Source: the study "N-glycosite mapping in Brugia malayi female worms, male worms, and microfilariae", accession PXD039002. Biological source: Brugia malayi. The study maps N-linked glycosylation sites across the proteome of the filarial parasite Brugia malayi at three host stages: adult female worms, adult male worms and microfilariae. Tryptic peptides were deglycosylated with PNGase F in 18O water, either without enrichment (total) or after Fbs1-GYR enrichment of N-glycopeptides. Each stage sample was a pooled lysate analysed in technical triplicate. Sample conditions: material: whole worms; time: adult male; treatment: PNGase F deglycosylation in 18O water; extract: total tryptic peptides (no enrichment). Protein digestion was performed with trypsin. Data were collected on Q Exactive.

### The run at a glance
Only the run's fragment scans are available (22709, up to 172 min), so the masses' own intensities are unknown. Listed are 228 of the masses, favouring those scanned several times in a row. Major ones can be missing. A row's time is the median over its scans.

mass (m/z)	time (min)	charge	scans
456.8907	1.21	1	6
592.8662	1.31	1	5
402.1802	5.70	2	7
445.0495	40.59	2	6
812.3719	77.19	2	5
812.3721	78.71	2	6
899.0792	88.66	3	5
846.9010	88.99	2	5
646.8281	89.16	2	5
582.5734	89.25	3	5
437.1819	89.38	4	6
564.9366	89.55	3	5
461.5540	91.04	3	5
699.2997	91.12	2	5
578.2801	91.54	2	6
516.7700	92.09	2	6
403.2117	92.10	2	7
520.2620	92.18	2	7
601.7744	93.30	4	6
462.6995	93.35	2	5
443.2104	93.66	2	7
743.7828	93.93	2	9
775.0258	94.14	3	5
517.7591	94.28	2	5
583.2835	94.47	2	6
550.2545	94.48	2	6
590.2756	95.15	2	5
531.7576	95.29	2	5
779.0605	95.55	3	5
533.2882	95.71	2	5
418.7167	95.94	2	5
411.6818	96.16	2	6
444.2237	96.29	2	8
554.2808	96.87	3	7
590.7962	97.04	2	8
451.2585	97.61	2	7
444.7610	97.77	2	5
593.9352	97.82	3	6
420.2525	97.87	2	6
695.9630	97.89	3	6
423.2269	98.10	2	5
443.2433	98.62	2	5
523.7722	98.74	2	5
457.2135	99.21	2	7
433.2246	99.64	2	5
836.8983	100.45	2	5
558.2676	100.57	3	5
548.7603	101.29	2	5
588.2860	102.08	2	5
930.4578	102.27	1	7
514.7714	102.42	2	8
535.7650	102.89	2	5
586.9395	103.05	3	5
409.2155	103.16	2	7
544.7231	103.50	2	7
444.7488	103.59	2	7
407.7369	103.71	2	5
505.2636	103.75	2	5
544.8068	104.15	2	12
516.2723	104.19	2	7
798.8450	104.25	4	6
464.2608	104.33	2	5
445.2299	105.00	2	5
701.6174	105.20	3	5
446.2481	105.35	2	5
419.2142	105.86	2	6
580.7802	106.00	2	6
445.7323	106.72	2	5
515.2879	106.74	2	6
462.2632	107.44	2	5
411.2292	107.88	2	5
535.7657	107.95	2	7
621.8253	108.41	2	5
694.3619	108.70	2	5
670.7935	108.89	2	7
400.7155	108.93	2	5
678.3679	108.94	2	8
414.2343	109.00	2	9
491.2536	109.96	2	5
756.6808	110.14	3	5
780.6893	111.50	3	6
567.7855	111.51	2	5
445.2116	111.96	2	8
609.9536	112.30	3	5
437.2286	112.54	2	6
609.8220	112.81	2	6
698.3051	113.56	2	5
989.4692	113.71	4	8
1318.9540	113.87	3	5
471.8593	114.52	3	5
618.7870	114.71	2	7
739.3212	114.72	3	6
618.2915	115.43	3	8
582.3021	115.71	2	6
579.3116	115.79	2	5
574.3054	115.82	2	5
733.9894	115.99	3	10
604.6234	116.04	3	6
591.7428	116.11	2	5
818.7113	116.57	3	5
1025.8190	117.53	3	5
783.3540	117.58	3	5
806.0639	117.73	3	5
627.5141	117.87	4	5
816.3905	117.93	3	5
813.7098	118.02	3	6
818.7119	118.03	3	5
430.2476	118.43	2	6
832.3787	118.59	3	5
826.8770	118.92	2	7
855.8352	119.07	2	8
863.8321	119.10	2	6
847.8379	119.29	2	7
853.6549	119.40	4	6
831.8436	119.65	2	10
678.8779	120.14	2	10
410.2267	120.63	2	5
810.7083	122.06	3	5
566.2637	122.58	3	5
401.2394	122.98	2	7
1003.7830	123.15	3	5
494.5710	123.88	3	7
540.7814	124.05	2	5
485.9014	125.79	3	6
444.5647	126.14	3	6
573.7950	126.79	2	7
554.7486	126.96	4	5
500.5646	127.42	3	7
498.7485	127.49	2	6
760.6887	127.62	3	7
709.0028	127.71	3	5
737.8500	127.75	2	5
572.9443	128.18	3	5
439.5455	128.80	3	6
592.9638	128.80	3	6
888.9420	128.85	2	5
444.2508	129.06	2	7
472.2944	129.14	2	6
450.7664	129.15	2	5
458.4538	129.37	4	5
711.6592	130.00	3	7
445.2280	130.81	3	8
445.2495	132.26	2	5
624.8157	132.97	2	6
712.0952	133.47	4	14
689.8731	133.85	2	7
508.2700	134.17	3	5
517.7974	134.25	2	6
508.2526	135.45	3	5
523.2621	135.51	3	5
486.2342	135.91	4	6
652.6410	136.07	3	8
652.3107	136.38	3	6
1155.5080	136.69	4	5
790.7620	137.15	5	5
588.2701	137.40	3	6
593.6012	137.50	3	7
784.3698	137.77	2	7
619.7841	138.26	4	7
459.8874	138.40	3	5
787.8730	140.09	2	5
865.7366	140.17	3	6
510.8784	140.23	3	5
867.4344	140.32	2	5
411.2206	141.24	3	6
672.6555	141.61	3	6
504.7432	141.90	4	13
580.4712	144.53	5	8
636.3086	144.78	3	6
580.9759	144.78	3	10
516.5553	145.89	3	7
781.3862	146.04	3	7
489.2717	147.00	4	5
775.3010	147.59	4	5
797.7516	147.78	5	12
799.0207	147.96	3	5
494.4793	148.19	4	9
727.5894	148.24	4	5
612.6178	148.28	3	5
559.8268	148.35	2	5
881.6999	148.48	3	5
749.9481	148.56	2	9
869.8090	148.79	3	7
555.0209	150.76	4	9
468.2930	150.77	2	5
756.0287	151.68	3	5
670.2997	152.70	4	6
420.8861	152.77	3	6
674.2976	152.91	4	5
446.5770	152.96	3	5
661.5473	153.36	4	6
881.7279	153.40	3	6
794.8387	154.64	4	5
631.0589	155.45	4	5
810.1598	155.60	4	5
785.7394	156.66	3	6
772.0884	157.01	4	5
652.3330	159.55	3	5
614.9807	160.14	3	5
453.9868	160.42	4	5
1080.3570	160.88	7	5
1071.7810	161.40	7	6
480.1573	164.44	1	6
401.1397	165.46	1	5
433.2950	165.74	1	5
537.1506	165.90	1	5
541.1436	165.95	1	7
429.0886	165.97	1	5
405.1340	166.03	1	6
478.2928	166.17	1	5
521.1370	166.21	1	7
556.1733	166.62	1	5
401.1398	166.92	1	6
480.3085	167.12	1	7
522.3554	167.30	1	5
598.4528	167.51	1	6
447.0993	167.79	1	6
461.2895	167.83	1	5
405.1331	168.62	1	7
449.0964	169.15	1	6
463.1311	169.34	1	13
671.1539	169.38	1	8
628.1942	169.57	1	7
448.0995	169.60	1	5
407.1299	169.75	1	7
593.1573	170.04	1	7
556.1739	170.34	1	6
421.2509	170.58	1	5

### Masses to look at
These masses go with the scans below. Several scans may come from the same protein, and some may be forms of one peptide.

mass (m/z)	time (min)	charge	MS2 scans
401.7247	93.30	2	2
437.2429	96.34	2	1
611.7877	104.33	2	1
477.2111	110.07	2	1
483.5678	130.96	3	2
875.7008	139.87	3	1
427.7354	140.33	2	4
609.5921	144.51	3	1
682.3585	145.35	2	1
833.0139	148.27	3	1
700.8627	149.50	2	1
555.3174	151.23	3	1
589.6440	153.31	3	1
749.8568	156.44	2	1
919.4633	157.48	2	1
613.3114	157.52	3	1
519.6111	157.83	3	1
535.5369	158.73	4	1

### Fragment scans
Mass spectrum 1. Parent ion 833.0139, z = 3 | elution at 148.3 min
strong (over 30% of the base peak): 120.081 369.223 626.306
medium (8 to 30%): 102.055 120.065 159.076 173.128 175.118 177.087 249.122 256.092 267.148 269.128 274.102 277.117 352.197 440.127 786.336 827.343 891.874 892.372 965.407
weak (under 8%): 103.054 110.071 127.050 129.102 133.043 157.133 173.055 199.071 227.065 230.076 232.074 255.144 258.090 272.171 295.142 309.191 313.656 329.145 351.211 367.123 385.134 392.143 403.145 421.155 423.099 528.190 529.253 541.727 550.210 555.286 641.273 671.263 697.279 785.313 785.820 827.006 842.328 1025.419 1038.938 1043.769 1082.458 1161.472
Explained peaks: none
Top candidate: unknown

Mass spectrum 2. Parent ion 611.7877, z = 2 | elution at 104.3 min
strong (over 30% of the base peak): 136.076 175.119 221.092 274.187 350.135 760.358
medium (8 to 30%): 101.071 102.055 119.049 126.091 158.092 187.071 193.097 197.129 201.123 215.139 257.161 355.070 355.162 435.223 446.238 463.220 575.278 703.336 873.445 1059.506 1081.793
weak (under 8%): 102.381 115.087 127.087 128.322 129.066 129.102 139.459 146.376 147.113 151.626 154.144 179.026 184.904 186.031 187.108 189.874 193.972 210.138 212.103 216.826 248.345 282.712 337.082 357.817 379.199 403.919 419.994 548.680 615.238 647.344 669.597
Explained peaks: 175.119 (y1 +R); 274.187 (y2 +V); 446.238 (y4 +GD); 575.278 (y5 +E); 703.336 (y6 +Q); 760.358 (y7 +G); 873.445 (y8 +I); 1059.506 (y10 +GE); 221.092 (b2 +YG); 350.135 (b3 +E); 463.220 (b4 +I); 158.092 (y1-NH3); 257.161 (y2-NH3); 193.097 (a2); 435.223 (a4); 187.071 (GE internal); 101.071 (immonium Q); 102.055 (immonium E); 136.076 (immonium Y)
Top candidate: YGEIGQEGDVR
Assignment confidence: 99%
Also possible: n/a
Protein: NADH dehydrogenase [ubiquinone] 1 beta subcomplex subunit 10 (Bm4587, A0A0H5S1U2)

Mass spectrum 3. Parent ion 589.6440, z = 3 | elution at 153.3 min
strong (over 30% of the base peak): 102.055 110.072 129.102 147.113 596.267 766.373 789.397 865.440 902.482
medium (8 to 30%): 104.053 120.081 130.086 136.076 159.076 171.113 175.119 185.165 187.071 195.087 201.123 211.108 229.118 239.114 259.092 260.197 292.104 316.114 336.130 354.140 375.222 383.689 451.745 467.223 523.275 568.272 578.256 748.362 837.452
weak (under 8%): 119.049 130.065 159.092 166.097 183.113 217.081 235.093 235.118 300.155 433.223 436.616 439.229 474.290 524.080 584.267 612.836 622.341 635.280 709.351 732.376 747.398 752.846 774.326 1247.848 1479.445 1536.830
Explained peaks: 147.113 (y1 +K); 260.197 (y2 +L); 375.222 (y3 +D); 474.290 (y4 +V); 732.376 (y6 +EE); 789.397 (y7 +G); 902.482 (y8 +I); 451.745 (y8²⁺); 239.114 (b2 +HT); 354.140 (b3 +D); 467.223 (b4 +I); 596.267 (b5 +E); 709.351 (b6 +I); 766.373 (b7 +G); 383.689 (b7²⁺); 865.440 (b8 +V); 433.223 (b8²⁺); 129.102 (y1-H2O); 130.086 (y1-NH3); 336.130 (b3-H2O); 578.256 (b5-H2O); 748.362 (b7-H2O); 439.229 (a4); 568.272 (a5); 159.076 (GE-CO internal); 171.113 (IG internal); 187.071 (GE internal); 201.123 (DI-CO internal); 217.081 (TD internal); 229.118 (DI internal); 259.092 (EE internal); 300.155 (EIG internal); 316.114 (GEE internal); 102.055 (immonium E); 110.072 (immonium H)
Top candidate: HTDIEIGVIGEEVDLK
Assignment confidence: 99%
Also possible: n/a
Protein: NADH-ubiquinone oxidoreductase 75 kDa subunit, mitochondrial (Bma-nuo-5, A0A0K0JNQ8)

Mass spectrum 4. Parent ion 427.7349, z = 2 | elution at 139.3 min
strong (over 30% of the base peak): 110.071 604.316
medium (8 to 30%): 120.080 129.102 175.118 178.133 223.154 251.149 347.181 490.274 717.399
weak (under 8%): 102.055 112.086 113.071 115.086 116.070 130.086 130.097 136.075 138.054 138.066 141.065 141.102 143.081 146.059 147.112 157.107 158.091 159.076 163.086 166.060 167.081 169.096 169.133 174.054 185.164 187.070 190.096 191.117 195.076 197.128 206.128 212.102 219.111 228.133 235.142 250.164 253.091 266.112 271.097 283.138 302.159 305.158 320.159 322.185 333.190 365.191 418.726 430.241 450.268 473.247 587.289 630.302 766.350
Explained peaks: 175.118 (y1 +R); 322.185 (y2 +F); 490.274 (y4 +PA); 604.316 (y5 +N); 717.399 (y6 +L); 251.149 (b2 +HL); 365.191 (b3 +N); 157.107 (y1-H2O); 158.091 (y1-NH3); 305.158 (y2-NH3); 473.247 (y4-NH3); 587.289 (y5-NH3); 347.181 (b3-H2O); 223.154 (a2); 418.726 (p-H2O²⁺); 141.102 (PA-CO internal); 169.096 (PA internal); 191.117 (AF-CO internal); 212.102 (NP internal); 219.111 (AF internal); 228.133 (LN internal); 283.138 (NPA internal); 110.071 (immonium H); 112.086 (immonium R-NH3); 120.080 (immonium F)
Top candidate: HLNPAFR
Assignment confidence: 99%
Also possible: n/a
Protein: Sphingomyelin phosphodiesterase (Bma-asm-1, A0A0K0J2S9)

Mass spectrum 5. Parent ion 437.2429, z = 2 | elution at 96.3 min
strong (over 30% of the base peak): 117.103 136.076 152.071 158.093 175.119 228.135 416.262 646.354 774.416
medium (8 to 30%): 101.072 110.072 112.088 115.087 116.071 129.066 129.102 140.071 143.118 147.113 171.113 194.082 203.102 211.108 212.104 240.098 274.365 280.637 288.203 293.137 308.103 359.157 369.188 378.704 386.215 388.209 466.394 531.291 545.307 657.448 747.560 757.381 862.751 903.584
Explained peaks: 175.119 (y1 +R); 288.203 (y2 +L); 416.262 (y3 +Q); 545.307 (y4 +E); 646.354 (y5 +T); 774.416 (y6 +Q); 228.135 (b2 +VQ); 158.093 (y1-NH3); 757.381 (y6-NH3); 378.704 (y6-H2O²⁺); 211.108 (b2-NH3); 359.157 (QTE internal); 101.072 (immonium Q); 112.088 (immonium R-NH3)
Top candidate: VQTEQLR
Assignment confidence: 98%
Also possible: n/a
Protein: Guanine nucleotide-binding protein subunit gamma (bma-gpc-1, A0A0J9XVA6)

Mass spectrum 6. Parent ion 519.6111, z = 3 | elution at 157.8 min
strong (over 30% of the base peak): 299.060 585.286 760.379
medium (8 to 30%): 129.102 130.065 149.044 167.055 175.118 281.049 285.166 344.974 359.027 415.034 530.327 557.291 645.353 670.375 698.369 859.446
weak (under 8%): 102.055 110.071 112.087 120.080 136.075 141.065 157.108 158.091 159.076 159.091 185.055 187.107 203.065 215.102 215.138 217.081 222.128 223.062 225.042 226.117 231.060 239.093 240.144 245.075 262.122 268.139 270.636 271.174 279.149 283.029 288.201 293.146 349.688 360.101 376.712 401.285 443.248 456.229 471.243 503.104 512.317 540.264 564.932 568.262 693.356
Explained peaks: 175.118 (y1 +R); 288.201 (y2 +L); 401.285 (y3 +L); 530.327 (y4 +E); 645.353 (y5 +D); 760.379 (y6 +D); 859.446 (y7 +V); 285.166 (b2 +RQ); 471.243 (b3 +W); 585.286 (b4 +N); 293.146 (b4²⁺); 698.369 (b5 +L); 349.688 (b5²⁺); 157.108 (y1-H2O); 158.091 (y1-NH3); 271.174 (y2-NH3); 512.317 (y4-H2O); 268.139 (b2-NH3); 568.262 (b4-NH3); 443.248 (a3); 557.291 (a4); 670.375 (a5); 360.101 (DDE internal); 102.055 (immonium E); 112.087 (immonium R-NH3); 159.091 (immonium W)
Top candidate: RQWNLVDDELLR
Assignment confidence: 99%
Also possible: n/a
Protein: 1,4-alpha-glucan branching enzyme (Bm5528, A0A4E9FA70)

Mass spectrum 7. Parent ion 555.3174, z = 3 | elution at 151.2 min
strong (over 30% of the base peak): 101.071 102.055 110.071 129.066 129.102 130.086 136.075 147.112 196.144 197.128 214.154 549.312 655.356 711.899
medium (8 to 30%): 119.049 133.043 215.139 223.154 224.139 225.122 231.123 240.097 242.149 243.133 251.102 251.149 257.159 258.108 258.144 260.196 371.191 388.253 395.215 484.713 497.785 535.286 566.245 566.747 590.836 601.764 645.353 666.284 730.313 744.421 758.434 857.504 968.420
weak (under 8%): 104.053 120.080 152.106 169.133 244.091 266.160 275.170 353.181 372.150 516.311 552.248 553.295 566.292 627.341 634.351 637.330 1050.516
Explained peaks: 147.112 (y1 +K); 260.196 (y2 +L); 744.421 (y6); 857.504 (y7 +L); 497.785 (y8²⁺ +H); 590.836 (y10²⁺ +SV); 655.356 (y11²⁺ +E); 711.899 (y12²⁺ +I); 242.149 (b2 +QI); 129.102 (y1-H2O); 130.086 (y1-NH3); 224.139 (b2-H2O); 225.122 (b2-NH3); 553.295 (b5-H2O); 395.215 (b7-H2O²⁺); 637.330 (b11-H2O²⁺); 101.071 (a1); 214.154 (a2); 549.312 (p-H2O³⁺); 215.139 (IE-CO internal); 223.154 (HL-CO internal); 240.097 (EQ-H2O internal); 243.133 (IE internal); 244.091 (NE internal); 251.149 (HL internal); 258.108 (EQ internal); 353.181 (EQL-H2O internal); 371.191 (EQL internal); 372.150 (NEQ internal); 102.055 (immonium E); 110.071 (immonium H)
Top candidate: QIIESVHLNEQLLK
Assignment confidence: 99%
Also possible: n/a
Protein: Aminopeptidase (bma-pam-1, A0A0H5S2I9)
Probable co-eluting peptide: KHQDAC[Carbamidomethyl]LDYAEQIEQLQK (4+), giving 266.160 (b2); 275.170 (y2); 388.253 (y3); 516.311 (y4); 645.353 (y5); 758.434 (y6); 968.420 (b8)

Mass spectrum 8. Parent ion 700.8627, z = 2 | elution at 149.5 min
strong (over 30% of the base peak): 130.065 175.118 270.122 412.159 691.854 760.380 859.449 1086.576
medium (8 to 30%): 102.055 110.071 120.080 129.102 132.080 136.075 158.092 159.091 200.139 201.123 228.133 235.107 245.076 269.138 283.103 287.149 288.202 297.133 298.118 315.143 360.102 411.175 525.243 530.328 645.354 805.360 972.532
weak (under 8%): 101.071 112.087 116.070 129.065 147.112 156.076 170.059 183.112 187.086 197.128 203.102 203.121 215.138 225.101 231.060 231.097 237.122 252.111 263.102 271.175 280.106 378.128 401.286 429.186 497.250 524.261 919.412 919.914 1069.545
Compared with scan 6, the neutral mass is about 156.10 Da lighter. The peaks in common include that scan's y1, y2, y3, y4, y5, y6 and y7. Moved by the same mass: that scan's b3 to 315.143 (b2 here), b4 to 429.186 (b3 here).
Explained peaks: 175.118 (y1 +R); 288.202 (y2 +L); 401.286 (y3 +L); 530.328 (y4 +E); 645.354 (y5 +D); 760.380 (y6 +D); 859.449 (y7 +V); 972.532 (y8 +L); 1086.576 (y9 +N); 315.143 (b2 +QW); 429.186 (b3 +N); 158.092 (y1-NH3); 271.175 (y2-NH3); 1069.545 (y9-NH3); 297.133 (b2-H2O); 298.118 (b2-NH3); 411.175 (b3-H2O); 412.159 (b3-NH3); 524.261 (b4-H2O); 525.243 (b4-NH3); 101.071 (a1); 287.149 (a2); 691.854 (p-H2O²⁺); 200.139 (NL-CO internal); 228.133 (NL internal); 231.060 (DD internal); 245.076 (DE internal); 360.102 (DDE internal); 102.055 (immonium E); 112.087 (immonium R-NH3); 159.091 (immonium W)
Top candidate: QWNLVDDELLR
Assignment confidence: 99%
Also possible: n/a
Protein: 1,4-alpha-glucan branching enzyme (Bm5528, A0A4E9FA70)

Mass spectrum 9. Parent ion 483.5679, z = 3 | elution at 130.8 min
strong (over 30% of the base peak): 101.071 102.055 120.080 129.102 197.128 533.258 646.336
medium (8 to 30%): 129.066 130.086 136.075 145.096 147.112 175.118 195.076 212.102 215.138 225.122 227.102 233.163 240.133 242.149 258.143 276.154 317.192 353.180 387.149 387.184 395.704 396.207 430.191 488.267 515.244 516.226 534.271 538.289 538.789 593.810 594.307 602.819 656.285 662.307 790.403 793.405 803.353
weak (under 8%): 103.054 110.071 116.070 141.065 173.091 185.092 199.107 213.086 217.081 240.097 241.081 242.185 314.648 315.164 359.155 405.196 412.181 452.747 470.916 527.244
Explained peaks: 147.112 (y1 +K); 276.154 (y2 +E); 405.196 (y3 +E); 533.258 (y4 +Q); 646.336 (y5 +L); 793.405 (y6 +F); 315.164 (b3 +AKD); 430.191 (b4 +D); 527.244 (b5 +P); 656.285 (b6 +E); 803.353 (b7 +F); 129.102 (y1-H2O); 130.086 (y1-NH3); 258.143 (y2-H2O); 387.184 (y3-H2O); 515.244 (y4-H2O); 516.226 (y4-NH3); 412.181 (b4-H2O); 359.155 (KDD internal); 387.149 (QEE internal); 101.071 (immonium Q); 102.055 (immonium E); 120.080 (immonium F)
Top candidate: AKDDPEFLQEEK
Assignment confidence: 99%
Also possible: n/a
Protein: NADH dehydrogenase [ubiquinone] 1 beta subcomplex subunit 10 (Bm4587, A0A0H5S1U2)

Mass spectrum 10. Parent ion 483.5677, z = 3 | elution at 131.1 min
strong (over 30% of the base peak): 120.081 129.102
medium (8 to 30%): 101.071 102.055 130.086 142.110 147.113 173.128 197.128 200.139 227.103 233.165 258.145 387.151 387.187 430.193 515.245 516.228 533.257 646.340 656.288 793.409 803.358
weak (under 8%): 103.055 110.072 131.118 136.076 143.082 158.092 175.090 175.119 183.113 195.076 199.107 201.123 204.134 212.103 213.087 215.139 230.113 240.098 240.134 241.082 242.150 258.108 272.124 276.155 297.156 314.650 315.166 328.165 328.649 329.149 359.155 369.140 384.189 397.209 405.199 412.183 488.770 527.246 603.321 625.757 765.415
The same precursor as scan 9 and at about the same time. Shared peaks include scan 9's b6, b7, y1, y2, y3, y4, y5 and y6.
Explained peaks: 147.113 (y1 +K); 276.155 (y2 +E); 405.199 (y3 +E); 533.257 (y4 +Q); 646.340 (y5 +L); 793.409 (y6 +F); 397.209 (y6²⁺); 200.139 (b2 +AK); 315.166 (b3 +D); 430.193 (b4 +D); 527.246 (b5 +P); 656.288 (b6 +E); 328.649 (b6²⁺); 803.358 (b7 +F); 129.102 (y1-H2O); 130.086 (y1-NH3); 258.145 (y2-H2O); 387.187 (y3-H2O); 515.245 (y4-H2O); 516.228 (y4-NH3); 183.113 (b2-NH3); 297.156 (b3-H2O); 412.183 (b4-H2O); 199.107 (PE-CO internal); 213.087 (DP internal); 227.103 (PE internal); 230.113 (QE-CO internal); 240.098 (QE-H2O internal); 242.150 (LQ internal); 258.108 (QE internal); 359.155 (KDD internal); 369.140 (QEE-H2O internal); 387.151 (QEE internal); 101.071 (immonium Q); 102.055 (immonium E); 120.081 (immonium F)
Top candidate: AKDDPEFLQEEK
Assignment confidence: 99%
Also possible: n/a
Protein: NADH dehydrogenase [ubiquinone] 1 beta subcomplex subunit 10 (Bm4587, A0A0H5S1U2)

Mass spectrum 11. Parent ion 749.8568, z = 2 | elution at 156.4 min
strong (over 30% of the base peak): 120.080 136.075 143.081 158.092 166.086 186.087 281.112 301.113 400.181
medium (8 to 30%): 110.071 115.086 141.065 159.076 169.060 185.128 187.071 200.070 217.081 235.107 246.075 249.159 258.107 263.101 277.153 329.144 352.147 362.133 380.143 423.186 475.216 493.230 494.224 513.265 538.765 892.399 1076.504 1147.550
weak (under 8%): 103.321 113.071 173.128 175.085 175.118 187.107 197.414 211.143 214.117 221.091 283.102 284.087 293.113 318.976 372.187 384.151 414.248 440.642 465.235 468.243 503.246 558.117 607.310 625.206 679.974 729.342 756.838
Explained peaks: 166.086 (y1 +F); 281.112 (y2 +D); 352.147 (y3 +A); 423.186 (y4 +A); 494.224 (y5 +A); 607.310 (y6 +L); 186.087 (b2 +NA); 301.113 (b3 +D); 400.181 (b4 +V); 513.265 (b5 +I); 729.342 (b7 +SE); 892.399 (b8 +Y); 1147.550 (b11 +LAA); 263.101 (y2-H2O); 169.060 (b2-NH3); 283.102 (b3-H2O); 284.087 (b3-NH3); 158.092 (a2); 372.187 (a4); 115.086 (AA-CO internal); 143.081 (AA internal); 159.076 (AD-CO internal); 185.128 (LA internal); 187.071 (AD internal); 214.117 (AAA internal); 217.081 (SE internal); 249.159 (YL-CO internal); 258.107 (AAD internal); 277.153 (YL internal); 293.113 (EY internal); 329.144 (AAAD internal); 362.133 (SEY-H2O internal); 380.143 (SEY internal); 493.230 (ISEY internal); 120.080 (immonium F); 136.075 (immonium Y)
Top candidate: NADVISEYLAAADF
Assignment confidence: 99%
Also possible: n/a
Protein: Aminopeptidase (bma-pam-1, A0A0H5S2I9)

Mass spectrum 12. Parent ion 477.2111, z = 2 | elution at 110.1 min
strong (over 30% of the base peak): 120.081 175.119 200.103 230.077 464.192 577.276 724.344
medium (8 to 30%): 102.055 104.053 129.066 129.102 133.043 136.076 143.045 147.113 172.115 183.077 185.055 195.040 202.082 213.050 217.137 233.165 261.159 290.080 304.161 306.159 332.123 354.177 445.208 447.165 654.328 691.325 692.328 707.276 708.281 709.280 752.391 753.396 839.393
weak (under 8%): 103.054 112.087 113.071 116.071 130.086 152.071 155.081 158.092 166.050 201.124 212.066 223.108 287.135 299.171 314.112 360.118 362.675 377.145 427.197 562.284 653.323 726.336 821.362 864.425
Explained peaks: 175.119 (y1 +R); 304.161 (y2 +E); 464.192 (y3 +C[Carbamidomethyl]); 577.276 (y4 +I); 724.344 (y5 +F); 362.675 (y5²⁺); 230.077 (b2 +DN); 377.145 (b3 +F); 158.092 (y1-NH3); 287.135 (y2-NH3); 447.165 (y3-NH3); 821.362 (y6-NH3); 212.066 (b2-H2O); 213.050 (b2-NH3); 360.118 (b3-NH3); 202.082 (a2); 233.165 (FI-CO internal); 261.159 (FI internal); 290.080 (C[Carbamidomethyl]E internal); 102.055 (immonium E); 112.087 (immonium R-NH3); 120.081 (immonium F); 133.043 (immonium C(cam))
Top candidate: DNFIC[Carbamidomethyl]ER
Assignment confidence: 99%
Also possible: n/a
Protein: Sphingomyelin phosphodiesterase (Bma-asm-1, A0A0K0J2S9)

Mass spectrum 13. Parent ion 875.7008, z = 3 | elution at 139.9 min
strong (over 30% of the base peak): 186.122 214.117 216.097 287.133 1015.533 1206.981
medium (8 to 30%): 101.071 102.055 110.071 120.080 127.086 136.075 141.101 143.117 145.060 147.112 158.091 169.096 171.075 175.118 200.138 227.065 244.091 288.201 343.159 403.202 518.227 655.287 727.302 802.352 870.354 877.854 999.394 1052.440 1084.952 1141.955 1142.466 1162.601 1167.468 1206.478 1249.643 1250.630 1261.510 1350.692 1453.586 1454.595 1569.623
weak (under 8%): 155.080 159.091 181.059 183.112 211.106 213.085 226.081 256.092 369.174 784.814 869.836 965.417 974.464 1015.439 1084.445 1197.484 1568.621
Explained peaks: 175.118 (y1 +R); 403.202 (y3 +NN); 518.227 (y4 +D); 655.287 (y5 +H); 802.352 (y6 +F); 965.417 (y7 +Y); 1052.440 (y8 +S); 1167.468 (y9 +N[Deamidated]); 1453.586 (y12 +GTQ); 727.302 (y12²⁺); 1568.621 (y13 +D); 784.814 (y13²⁺); 877.854 (y14²⁺ +W); 999.394 (y16²⁺ +NE); 1084.445 (y18²⁺ +GL); 1141.955 (y19²⁺ +D); 1206.478 (y20²⁺ +E); 214.117 (b2 +NV); 343.159 (b3 +E); 158.091 (y1-NH3); 1197.484 (y20-H2O²⁺); 186.122 (a2); 216.097 (NE-CO internal); 226.081 (NE-H2O internal); 244.091 (NE internal); 287.133 (GTQ internal); 101.071 (immonium Q); 102.055 (immonium E); 110.071 (immonium H); 120.080 (immonium F); 136.075 (immonium Y); 159.091 (immonium W); 1084.952 (y18²⁺ 13C); 1142.466 (y19²⁺ 13C); 1206.981 (y20²⁺ 13C); 1454.595 (y12 13C); 1569.623 (y13 13C)
Top candidate: NVEDGLNEWDGTQN[Deamidated]SYFHDNNR
Assignment confidence: 98%
Also possible: n/a
Protein: 1,4-alpha-glucan branching enzyme (Bm5528, A0A4E9FA70)

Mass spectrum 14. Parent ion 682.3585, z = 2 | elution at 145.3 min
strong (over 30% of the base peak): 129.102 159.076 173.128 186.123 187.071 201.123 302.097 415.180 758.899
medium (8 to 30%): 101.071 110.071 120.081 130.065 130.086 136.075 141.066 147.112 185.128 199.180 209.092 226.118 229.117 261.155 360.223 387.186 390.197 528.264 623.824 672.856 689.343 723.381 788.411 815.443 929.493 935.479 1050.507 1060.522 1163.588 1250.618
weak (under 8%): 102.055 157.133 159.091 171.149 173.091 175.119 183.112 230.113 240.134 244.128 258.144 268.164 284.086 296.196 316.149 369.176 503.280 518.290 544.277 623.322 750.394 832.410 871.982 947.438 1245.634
Explained peaks: 147.112 (y1 +K); 390.197 (y3 +NE); 503.280 (y4 +L); 689.343 (y6 +GE); 788.411 (y7 +V); 935.479 (y8 +F); 1050.507 (y9 +D); 1163.588 (y10 +L); 1250.618 (y11 +S); 201.123 (b2 +IS); 129.102 (y1-H2O); 130.086 (y1-NH3); 258.144 (y2-H2O); 183.112 (b2-H2O); 296.196 (b3-H2O); 173.128 (a2); 316.149 (SLD internal); 102.055 (immonium E); 120.081 (immonium F)
Top candidate: ISLDFVGELNEK
Assignment confidence: 98%
Also possible: n/a
Protein: Aminopeptidase (bma-pam-1, A0A0H5S2I9)

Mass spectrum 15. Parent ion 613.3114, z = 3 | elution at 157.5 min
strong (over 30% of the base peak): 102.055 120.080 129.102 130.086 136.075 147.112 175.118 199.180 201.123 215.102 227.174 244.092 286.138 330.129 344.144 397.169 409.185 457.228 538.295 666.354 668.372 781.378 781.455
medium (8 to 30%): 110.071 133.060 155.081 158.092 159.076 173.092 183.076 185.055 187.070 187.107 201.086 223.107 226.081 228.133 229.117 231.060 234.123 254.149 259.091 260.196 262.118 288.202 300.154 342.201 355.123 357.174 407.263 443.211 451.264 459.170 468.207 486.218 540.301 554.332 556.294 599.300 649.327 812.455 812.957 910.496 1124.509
Explained peaks: 147.112 (y1 +K); 260.196 (y2 +I); 407.263 (y3 +F); 554.332 (y4 +F); 668.372 (y5 +N); 781.455 (y6 +L); 910.496 (y7 +E); 227.174 (b2 +LI); 342.201 (b3 +D); 457.228 (b4 +D); 556.294 (b5 +V); 129.102 (y1-H2O); 130.086 (y1-NH3); 199.180 (a2); 330.129 (DDV internal); 344.144 (IDD internal); 357.174 (NEL internal); 409.185 (NFF internal); 443.211 (IDDV internal); 459.170 (DDVE internal); 486.218 (ENEL internal); 102.055 (immonium E); 120.080 (immonium F)
Top candidate: LIDDVEENELNFFIK
Assignment confidence: 99%
Also possible: n/a
Protein: NADH dehydrogenase [ubiquinone] 1 beta subcomplex subunit 10 (Bm4587, A0A0H5S1U2)

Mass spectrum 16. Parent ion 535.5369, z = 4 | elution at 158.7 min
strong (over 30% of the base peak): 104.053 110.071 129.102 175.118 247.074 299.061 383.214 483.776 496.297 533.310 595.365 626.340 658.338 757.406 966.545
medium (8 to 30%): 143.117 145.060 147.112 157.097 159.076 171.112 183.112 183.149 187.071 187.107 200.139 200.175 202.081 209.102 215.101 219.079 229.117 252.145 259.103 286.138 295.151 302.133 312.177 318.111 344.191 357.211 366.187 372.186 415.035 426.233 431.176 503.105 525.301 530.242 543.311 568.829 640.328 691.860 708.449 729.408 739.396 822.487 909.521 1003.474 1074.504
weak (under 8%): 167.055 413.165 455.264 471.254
Explained peaks: 175.118 (y1 +R); 312.177 (y2 +H); 383.214 (y3 +A); 496.297 (y4 +I); 595.365 (y5 +V); 708.449 (y6 +I); 822.487 (y7 +N); 909.521 (y8 +S); 455.264 (y8²⁺); 966.545 (y9 +G); 483.776 (y9²⁺); 533.310 (y10²⁺ +V); 568.829 (y11²⁺ +A); 626.340 (y12²⁺ +D); 691.860 (y13²⁺ +M); 357.211 (b3 +KVE); 543.311 (b5 +SV); 658.338 (b6 +D); 757.406 (b7 +V); 1003.474 (b9 +MD); 1074.504 (b10 +A); 295.151 (y2-NH3); 366.187 (y3-NH3); 426.233 (b4-H2O); 525.301 (b5-H2O); 640.328 (b6-H2O); 739.396 (b7-H2O); 200.175 (a2); 729.408 (a7); 129.102 (VG-CO internal); 143.117 (AV-CO internal); 145.060 (GS internal); 157.097 (VG internal); 159.076 (DA-CO internal); 171.112 (AV internal); 187.071 (DA internal); 187.107 (SV internal); 202.081 (SN internal); 209.102 (AH internal); 215.101 (VD internal); 219.079 (MD-CO internal); 229.117 (VE internal); 247.074 (MD internal); 259.103 (GSN internal); 286.138 (DAV internal); 302.133 (SVD internal); 318.111 (MDA internal); 372.186 (GSNI internal); 431.176 (ESVD internal); 104.053 (immonium M); 110.071 (immonium H)
Top candidate: KVESVDVMDAVGSNIVIAHR
Assignment confidence: 99%
Also possible: n/a
Protein: NADH-ubiquinone oxidoreductase 75 kDa subunit, mitochondrial (Bma-nuo-5, A0A0K0JNQ8)

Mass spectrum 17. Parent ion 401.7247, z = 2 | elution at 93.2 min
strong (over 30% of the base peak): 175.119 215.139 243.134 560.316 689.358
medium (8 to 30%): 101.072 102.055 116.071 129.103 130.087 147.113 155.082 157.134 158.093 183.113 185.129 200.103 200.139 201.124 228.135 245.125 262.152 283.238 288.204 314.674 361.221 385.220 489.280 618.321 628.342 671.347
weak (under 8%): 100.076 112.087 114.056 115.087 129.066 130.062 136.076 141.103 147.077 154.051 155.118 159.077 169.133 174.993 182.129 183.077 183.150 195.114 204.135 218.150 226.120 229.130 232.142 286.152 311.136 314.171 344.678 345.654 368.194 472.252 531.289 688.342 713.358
Explained peaks: 175.119 (y1 +R); 262.152 (y2 +S); 361.221 (y3 +V); 489.280 (y4 +Q); 560.316 (y5 +A); 689.358 (y6 +E); 243.134 (b2 +IE); 314.171 (b3 +A); 158.093 (y1-NH3); 245.125 (y2-NH3); 472.252 (y4-NH3); 671.347 (y6-H2O); 215.139 (a2); 200.103 (AQ internal); 200.139 (QV-CO internal); 228.135 (QV internal); 101.072 (immonium Q); 102.055 (immonium E); 112.087 (immonium R-NH3)
Top candidate: IEAQVSR
Assignment confidence: 99%
Also possible: n/a
Protein: Guanine nucleotide-binding protein subunit gamma (bma-gpc-1, A0A0J9XVA6)

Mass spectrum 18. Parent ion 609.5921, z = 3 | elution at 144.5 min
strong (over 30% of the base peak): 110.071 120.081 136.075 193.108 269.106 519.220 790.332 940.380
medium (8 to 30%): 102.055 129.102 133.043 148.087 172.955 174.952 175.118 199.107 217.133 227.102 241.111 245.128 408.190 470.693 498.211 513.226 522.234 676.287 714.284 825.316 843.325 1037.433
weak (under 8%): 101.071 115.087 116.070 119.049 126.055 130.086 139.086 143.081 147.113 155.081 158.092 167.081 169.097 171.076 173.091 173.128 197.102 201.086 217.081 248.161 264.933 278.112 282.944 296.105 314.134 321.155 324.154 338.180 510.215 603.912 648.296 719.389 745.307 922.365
Explained peaks: 175.118 (y1 +R); 338.180 (y2 +Y); 498.211 (y3 +C[Carbamidomethyl]); 314.134 (y4²⁺ +E); 714.284 (y5 +S); 843.325 (y6 +E); 940.380 (y7 +P); 470.693 (y7²⁺); 1037.433 (y8 +P); 519.220 (y8²⁺); 269.106 (b2 +HM); 513.226 (b4 +PF); 676.287 (b5 +Y); 790.332 (b6 +N); 158.092 (y1-NH3); 321.155 (y2-NH3); 825.316 (y6-H2O); 922.365 (y7-H2O); 510.215 (y8-H2O²⁺); 241.111 (a2); 648.296 (a5); 603.912 (p-NH3³⁺); 199.107 (PE-CO internal); 217.081 (ES internal); 217.133 (PF-CO internal); 227.102 (PE internal); 245.128 (PF internal); 278.112 (YN internal); 324.154 (PPE internal); 408.190 (PFY internal); 522.234 (PFYN internal); 102.055 (immonium E); 110.071 (immonium H); 120.081 (immonium F); 133.043 (immonium C(cam)); 136.075 (immonium Y)
Top candidate: HMPFYNPPESEC[Carbamidomethyl]YR
Assignment confidence: 99%
Also possible: n/a
Protein: 1,4-alpha-glucan branching enzyme (Bm5528, A0A4E9FA70)

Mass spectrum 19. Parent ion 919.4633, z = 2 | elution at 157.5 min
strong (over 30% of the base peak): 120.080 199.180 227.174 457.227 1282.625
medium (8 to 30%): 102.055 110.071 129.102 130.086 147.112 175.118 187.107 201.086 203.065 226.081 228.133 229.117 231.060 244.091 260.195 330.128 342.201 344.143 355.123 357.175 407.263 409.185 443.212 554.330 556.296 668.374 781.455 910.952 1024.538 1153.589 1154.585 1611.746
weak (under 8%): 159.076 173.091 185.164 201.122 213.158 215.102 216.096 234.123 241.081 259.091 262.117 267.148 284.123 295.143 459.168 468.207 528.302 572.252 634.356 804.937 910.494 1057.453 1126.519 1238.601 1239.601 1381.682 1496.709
The same neutral mass as scan 15, in a different charge state and at about the same time. Shared peaks include that scan's b5, y1, y2, y3, y4, y5, y6 and y7.
Explained peaks: 147.112 (y1 +K); 260.195 (y2 +I); 407.263 (y3 +F); 554.330 (y4 +F); 668.374 (y5 +N); 781.455 (y6 +L); 910.494 (y7 +E); 1024.538 (y8 +N); 1153.589 (y9 +E); 1282.625 (y10 +E); 1381.682 (y11 +V); 1496.709 (y12 +D); 1611.746 (y13 +D); 227.174 (b2 +LI); 342.201 (b3 +D); 457.227 (b4 +D); 556.296 (b5 +V); 1057.453 (b9); 129.102 (y1-H2O); 130.086 (y1-NH3); 199.180 (a2); 528.302 (a5); 910.952 (p-NH3²⁺); 187.107 (DV-CO internal); 201.122 (ID-CO internal); 203.065 (DD-CO internal); 215.102 (DV internal); 216.096 (EN-CO internal); 226.081 (EN-H2O internal); 228.133 (LN internal); 229.117 (ID internal); 231.060 (DD internal); 234.123 (NF-CO internal); 241.081 (EE-H2O internal); 244.091 (EN internal); 259.091 (EE internal); 262.117 (NF internal); 267.148 (FF-CO internal); 295.143 (FF internal); 330.128 (DDV internal); 344.143 (IDD internal); 357.175 (NEL internal); 409.185 (NFF internal); 443.212 (IDDV internal); 459.168 (DDVE internal); 102.055 (immonium E); 120.080 (immonium F); 1154.585 (y9 13C)
Top candidate: LIDDVEENELNFFIK
Assignment confidence: 99%
Also possible: n/a
Protein: NADH dehydrogenase [ubiquinone] 1 beta subcomplex subunit 10 (Bm4587, A0A0H5S1U2)

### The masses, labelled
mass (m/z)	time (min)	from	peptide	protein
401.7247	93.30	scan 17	IEAQVSR	bma-gpc-1
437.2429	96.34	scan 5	VQTEQLR	bma-gpc-1
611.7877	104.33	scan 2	YGEIGQEGDVR	NADH dehydrogenase [ubiquinone] 1 beta subcomplex subunit 10 (A0A0H5S1U2)
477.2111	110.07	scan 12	DNFIC[Carbamidomethyl]ER	Bma-asm-1
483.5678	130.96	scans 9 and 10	AKDDPEFLQEEK	NADH dehydrogenase [ubiquinone] 1 beta subcomplex subunit 10 (A0A0H5S1U2)
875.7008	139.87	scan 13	NVEDGLNEWDGTQN[Deamidated]SYFHDNNR	1,4-alpha-glucan branching enzyme (A0A4E9FA70)
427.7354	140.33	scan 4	HLNPAFR	Bma-asm-1
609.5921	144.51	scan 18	HMPFYNPPESEC[Carbamidomethyl]YR	1,4-alpha-glucan branching enzyme (A0A4E9FA70)
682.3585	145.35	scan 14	ISLDFVGELNEK	bma-pam-1
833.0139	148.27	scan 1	unknown	-
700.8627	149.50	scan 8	QWNLVDDELLR	1,4-alpha-glucan branching enzyme (A0A4E9FA70)
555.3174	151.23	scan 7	QIIESVHLNEQLLK	bma-pam-1
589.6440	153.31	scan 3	HTDIEIGVIGEEVDLK	Bma-nuo-5
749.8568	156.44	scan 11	NADVISEYLAAADF	bma-pam-1
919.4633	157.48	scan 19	LIDDVEENELNFFIK	NADH dehydrogenase [ubiquinone] 1 beta subcomplex subunit 10 (A0A0H5S1U2)
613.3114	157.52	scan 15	LIDDVEENELNFFIK	NADH dehydrogenase [ubiquinone] 1 beta subcomplex subunit 10 (A0A0H5S1U2)
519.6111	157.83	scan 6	RQWNLVDDELLR	1,4-alpha-glucan branching enzyme (A0A4E9FA70)
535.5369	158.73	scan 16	KVESVDVMDAVGSNIVIAHR	Bma-nuo-5

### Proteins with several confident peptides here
- Scans 2, 9, 10, 15 and 19: 3 peptides of NADH dehydrogenase [ubiquinone] 1 beta subcomplex subunit 10 (Bm4587, A0A0H5S1U2). These scans cover residues 136-161 and 245-256 of its 268 residues.
- Scans 3 and 16: 2 peptides of NADH-ubiquinone oxidoreductase 75 kDa subunit, mitochondrial (Bma-nuo-5, A0A0K0JNQ8). These scans cover residues 264-283 and 441-456 of its 745 residues.
- Scans 4 and 12: 2 peptides of Sphingomyelin phosphodiesterase (Bma-asm-1, A0A0K0J2S9). These scans cover residues 453-459 and 539-545 of its 636 residues.
- Scans 5 and 17: 2 peptides of Guanine nucleotide-binding protein subunit gamma (bma-gpc-1, A0A0J9XVA6). These scans cover residues 6-19 of its 62 residues.
- Scans 6, 8, 13 and 18: 4 peptides of 1,4-alpha-glucan branching enzyme (Bm5528, A0A4E9FA70). These scans cover residues 155-168, 278-299 and 548-559 of its 687 residues.
- Scans 7, 11 and 14: 3 peptides of Aminopeptidase (bma-pam-1, A0A0H5S2I9). These scans cover residues 131-142, 877-890 and 892-905 of its 905 residues.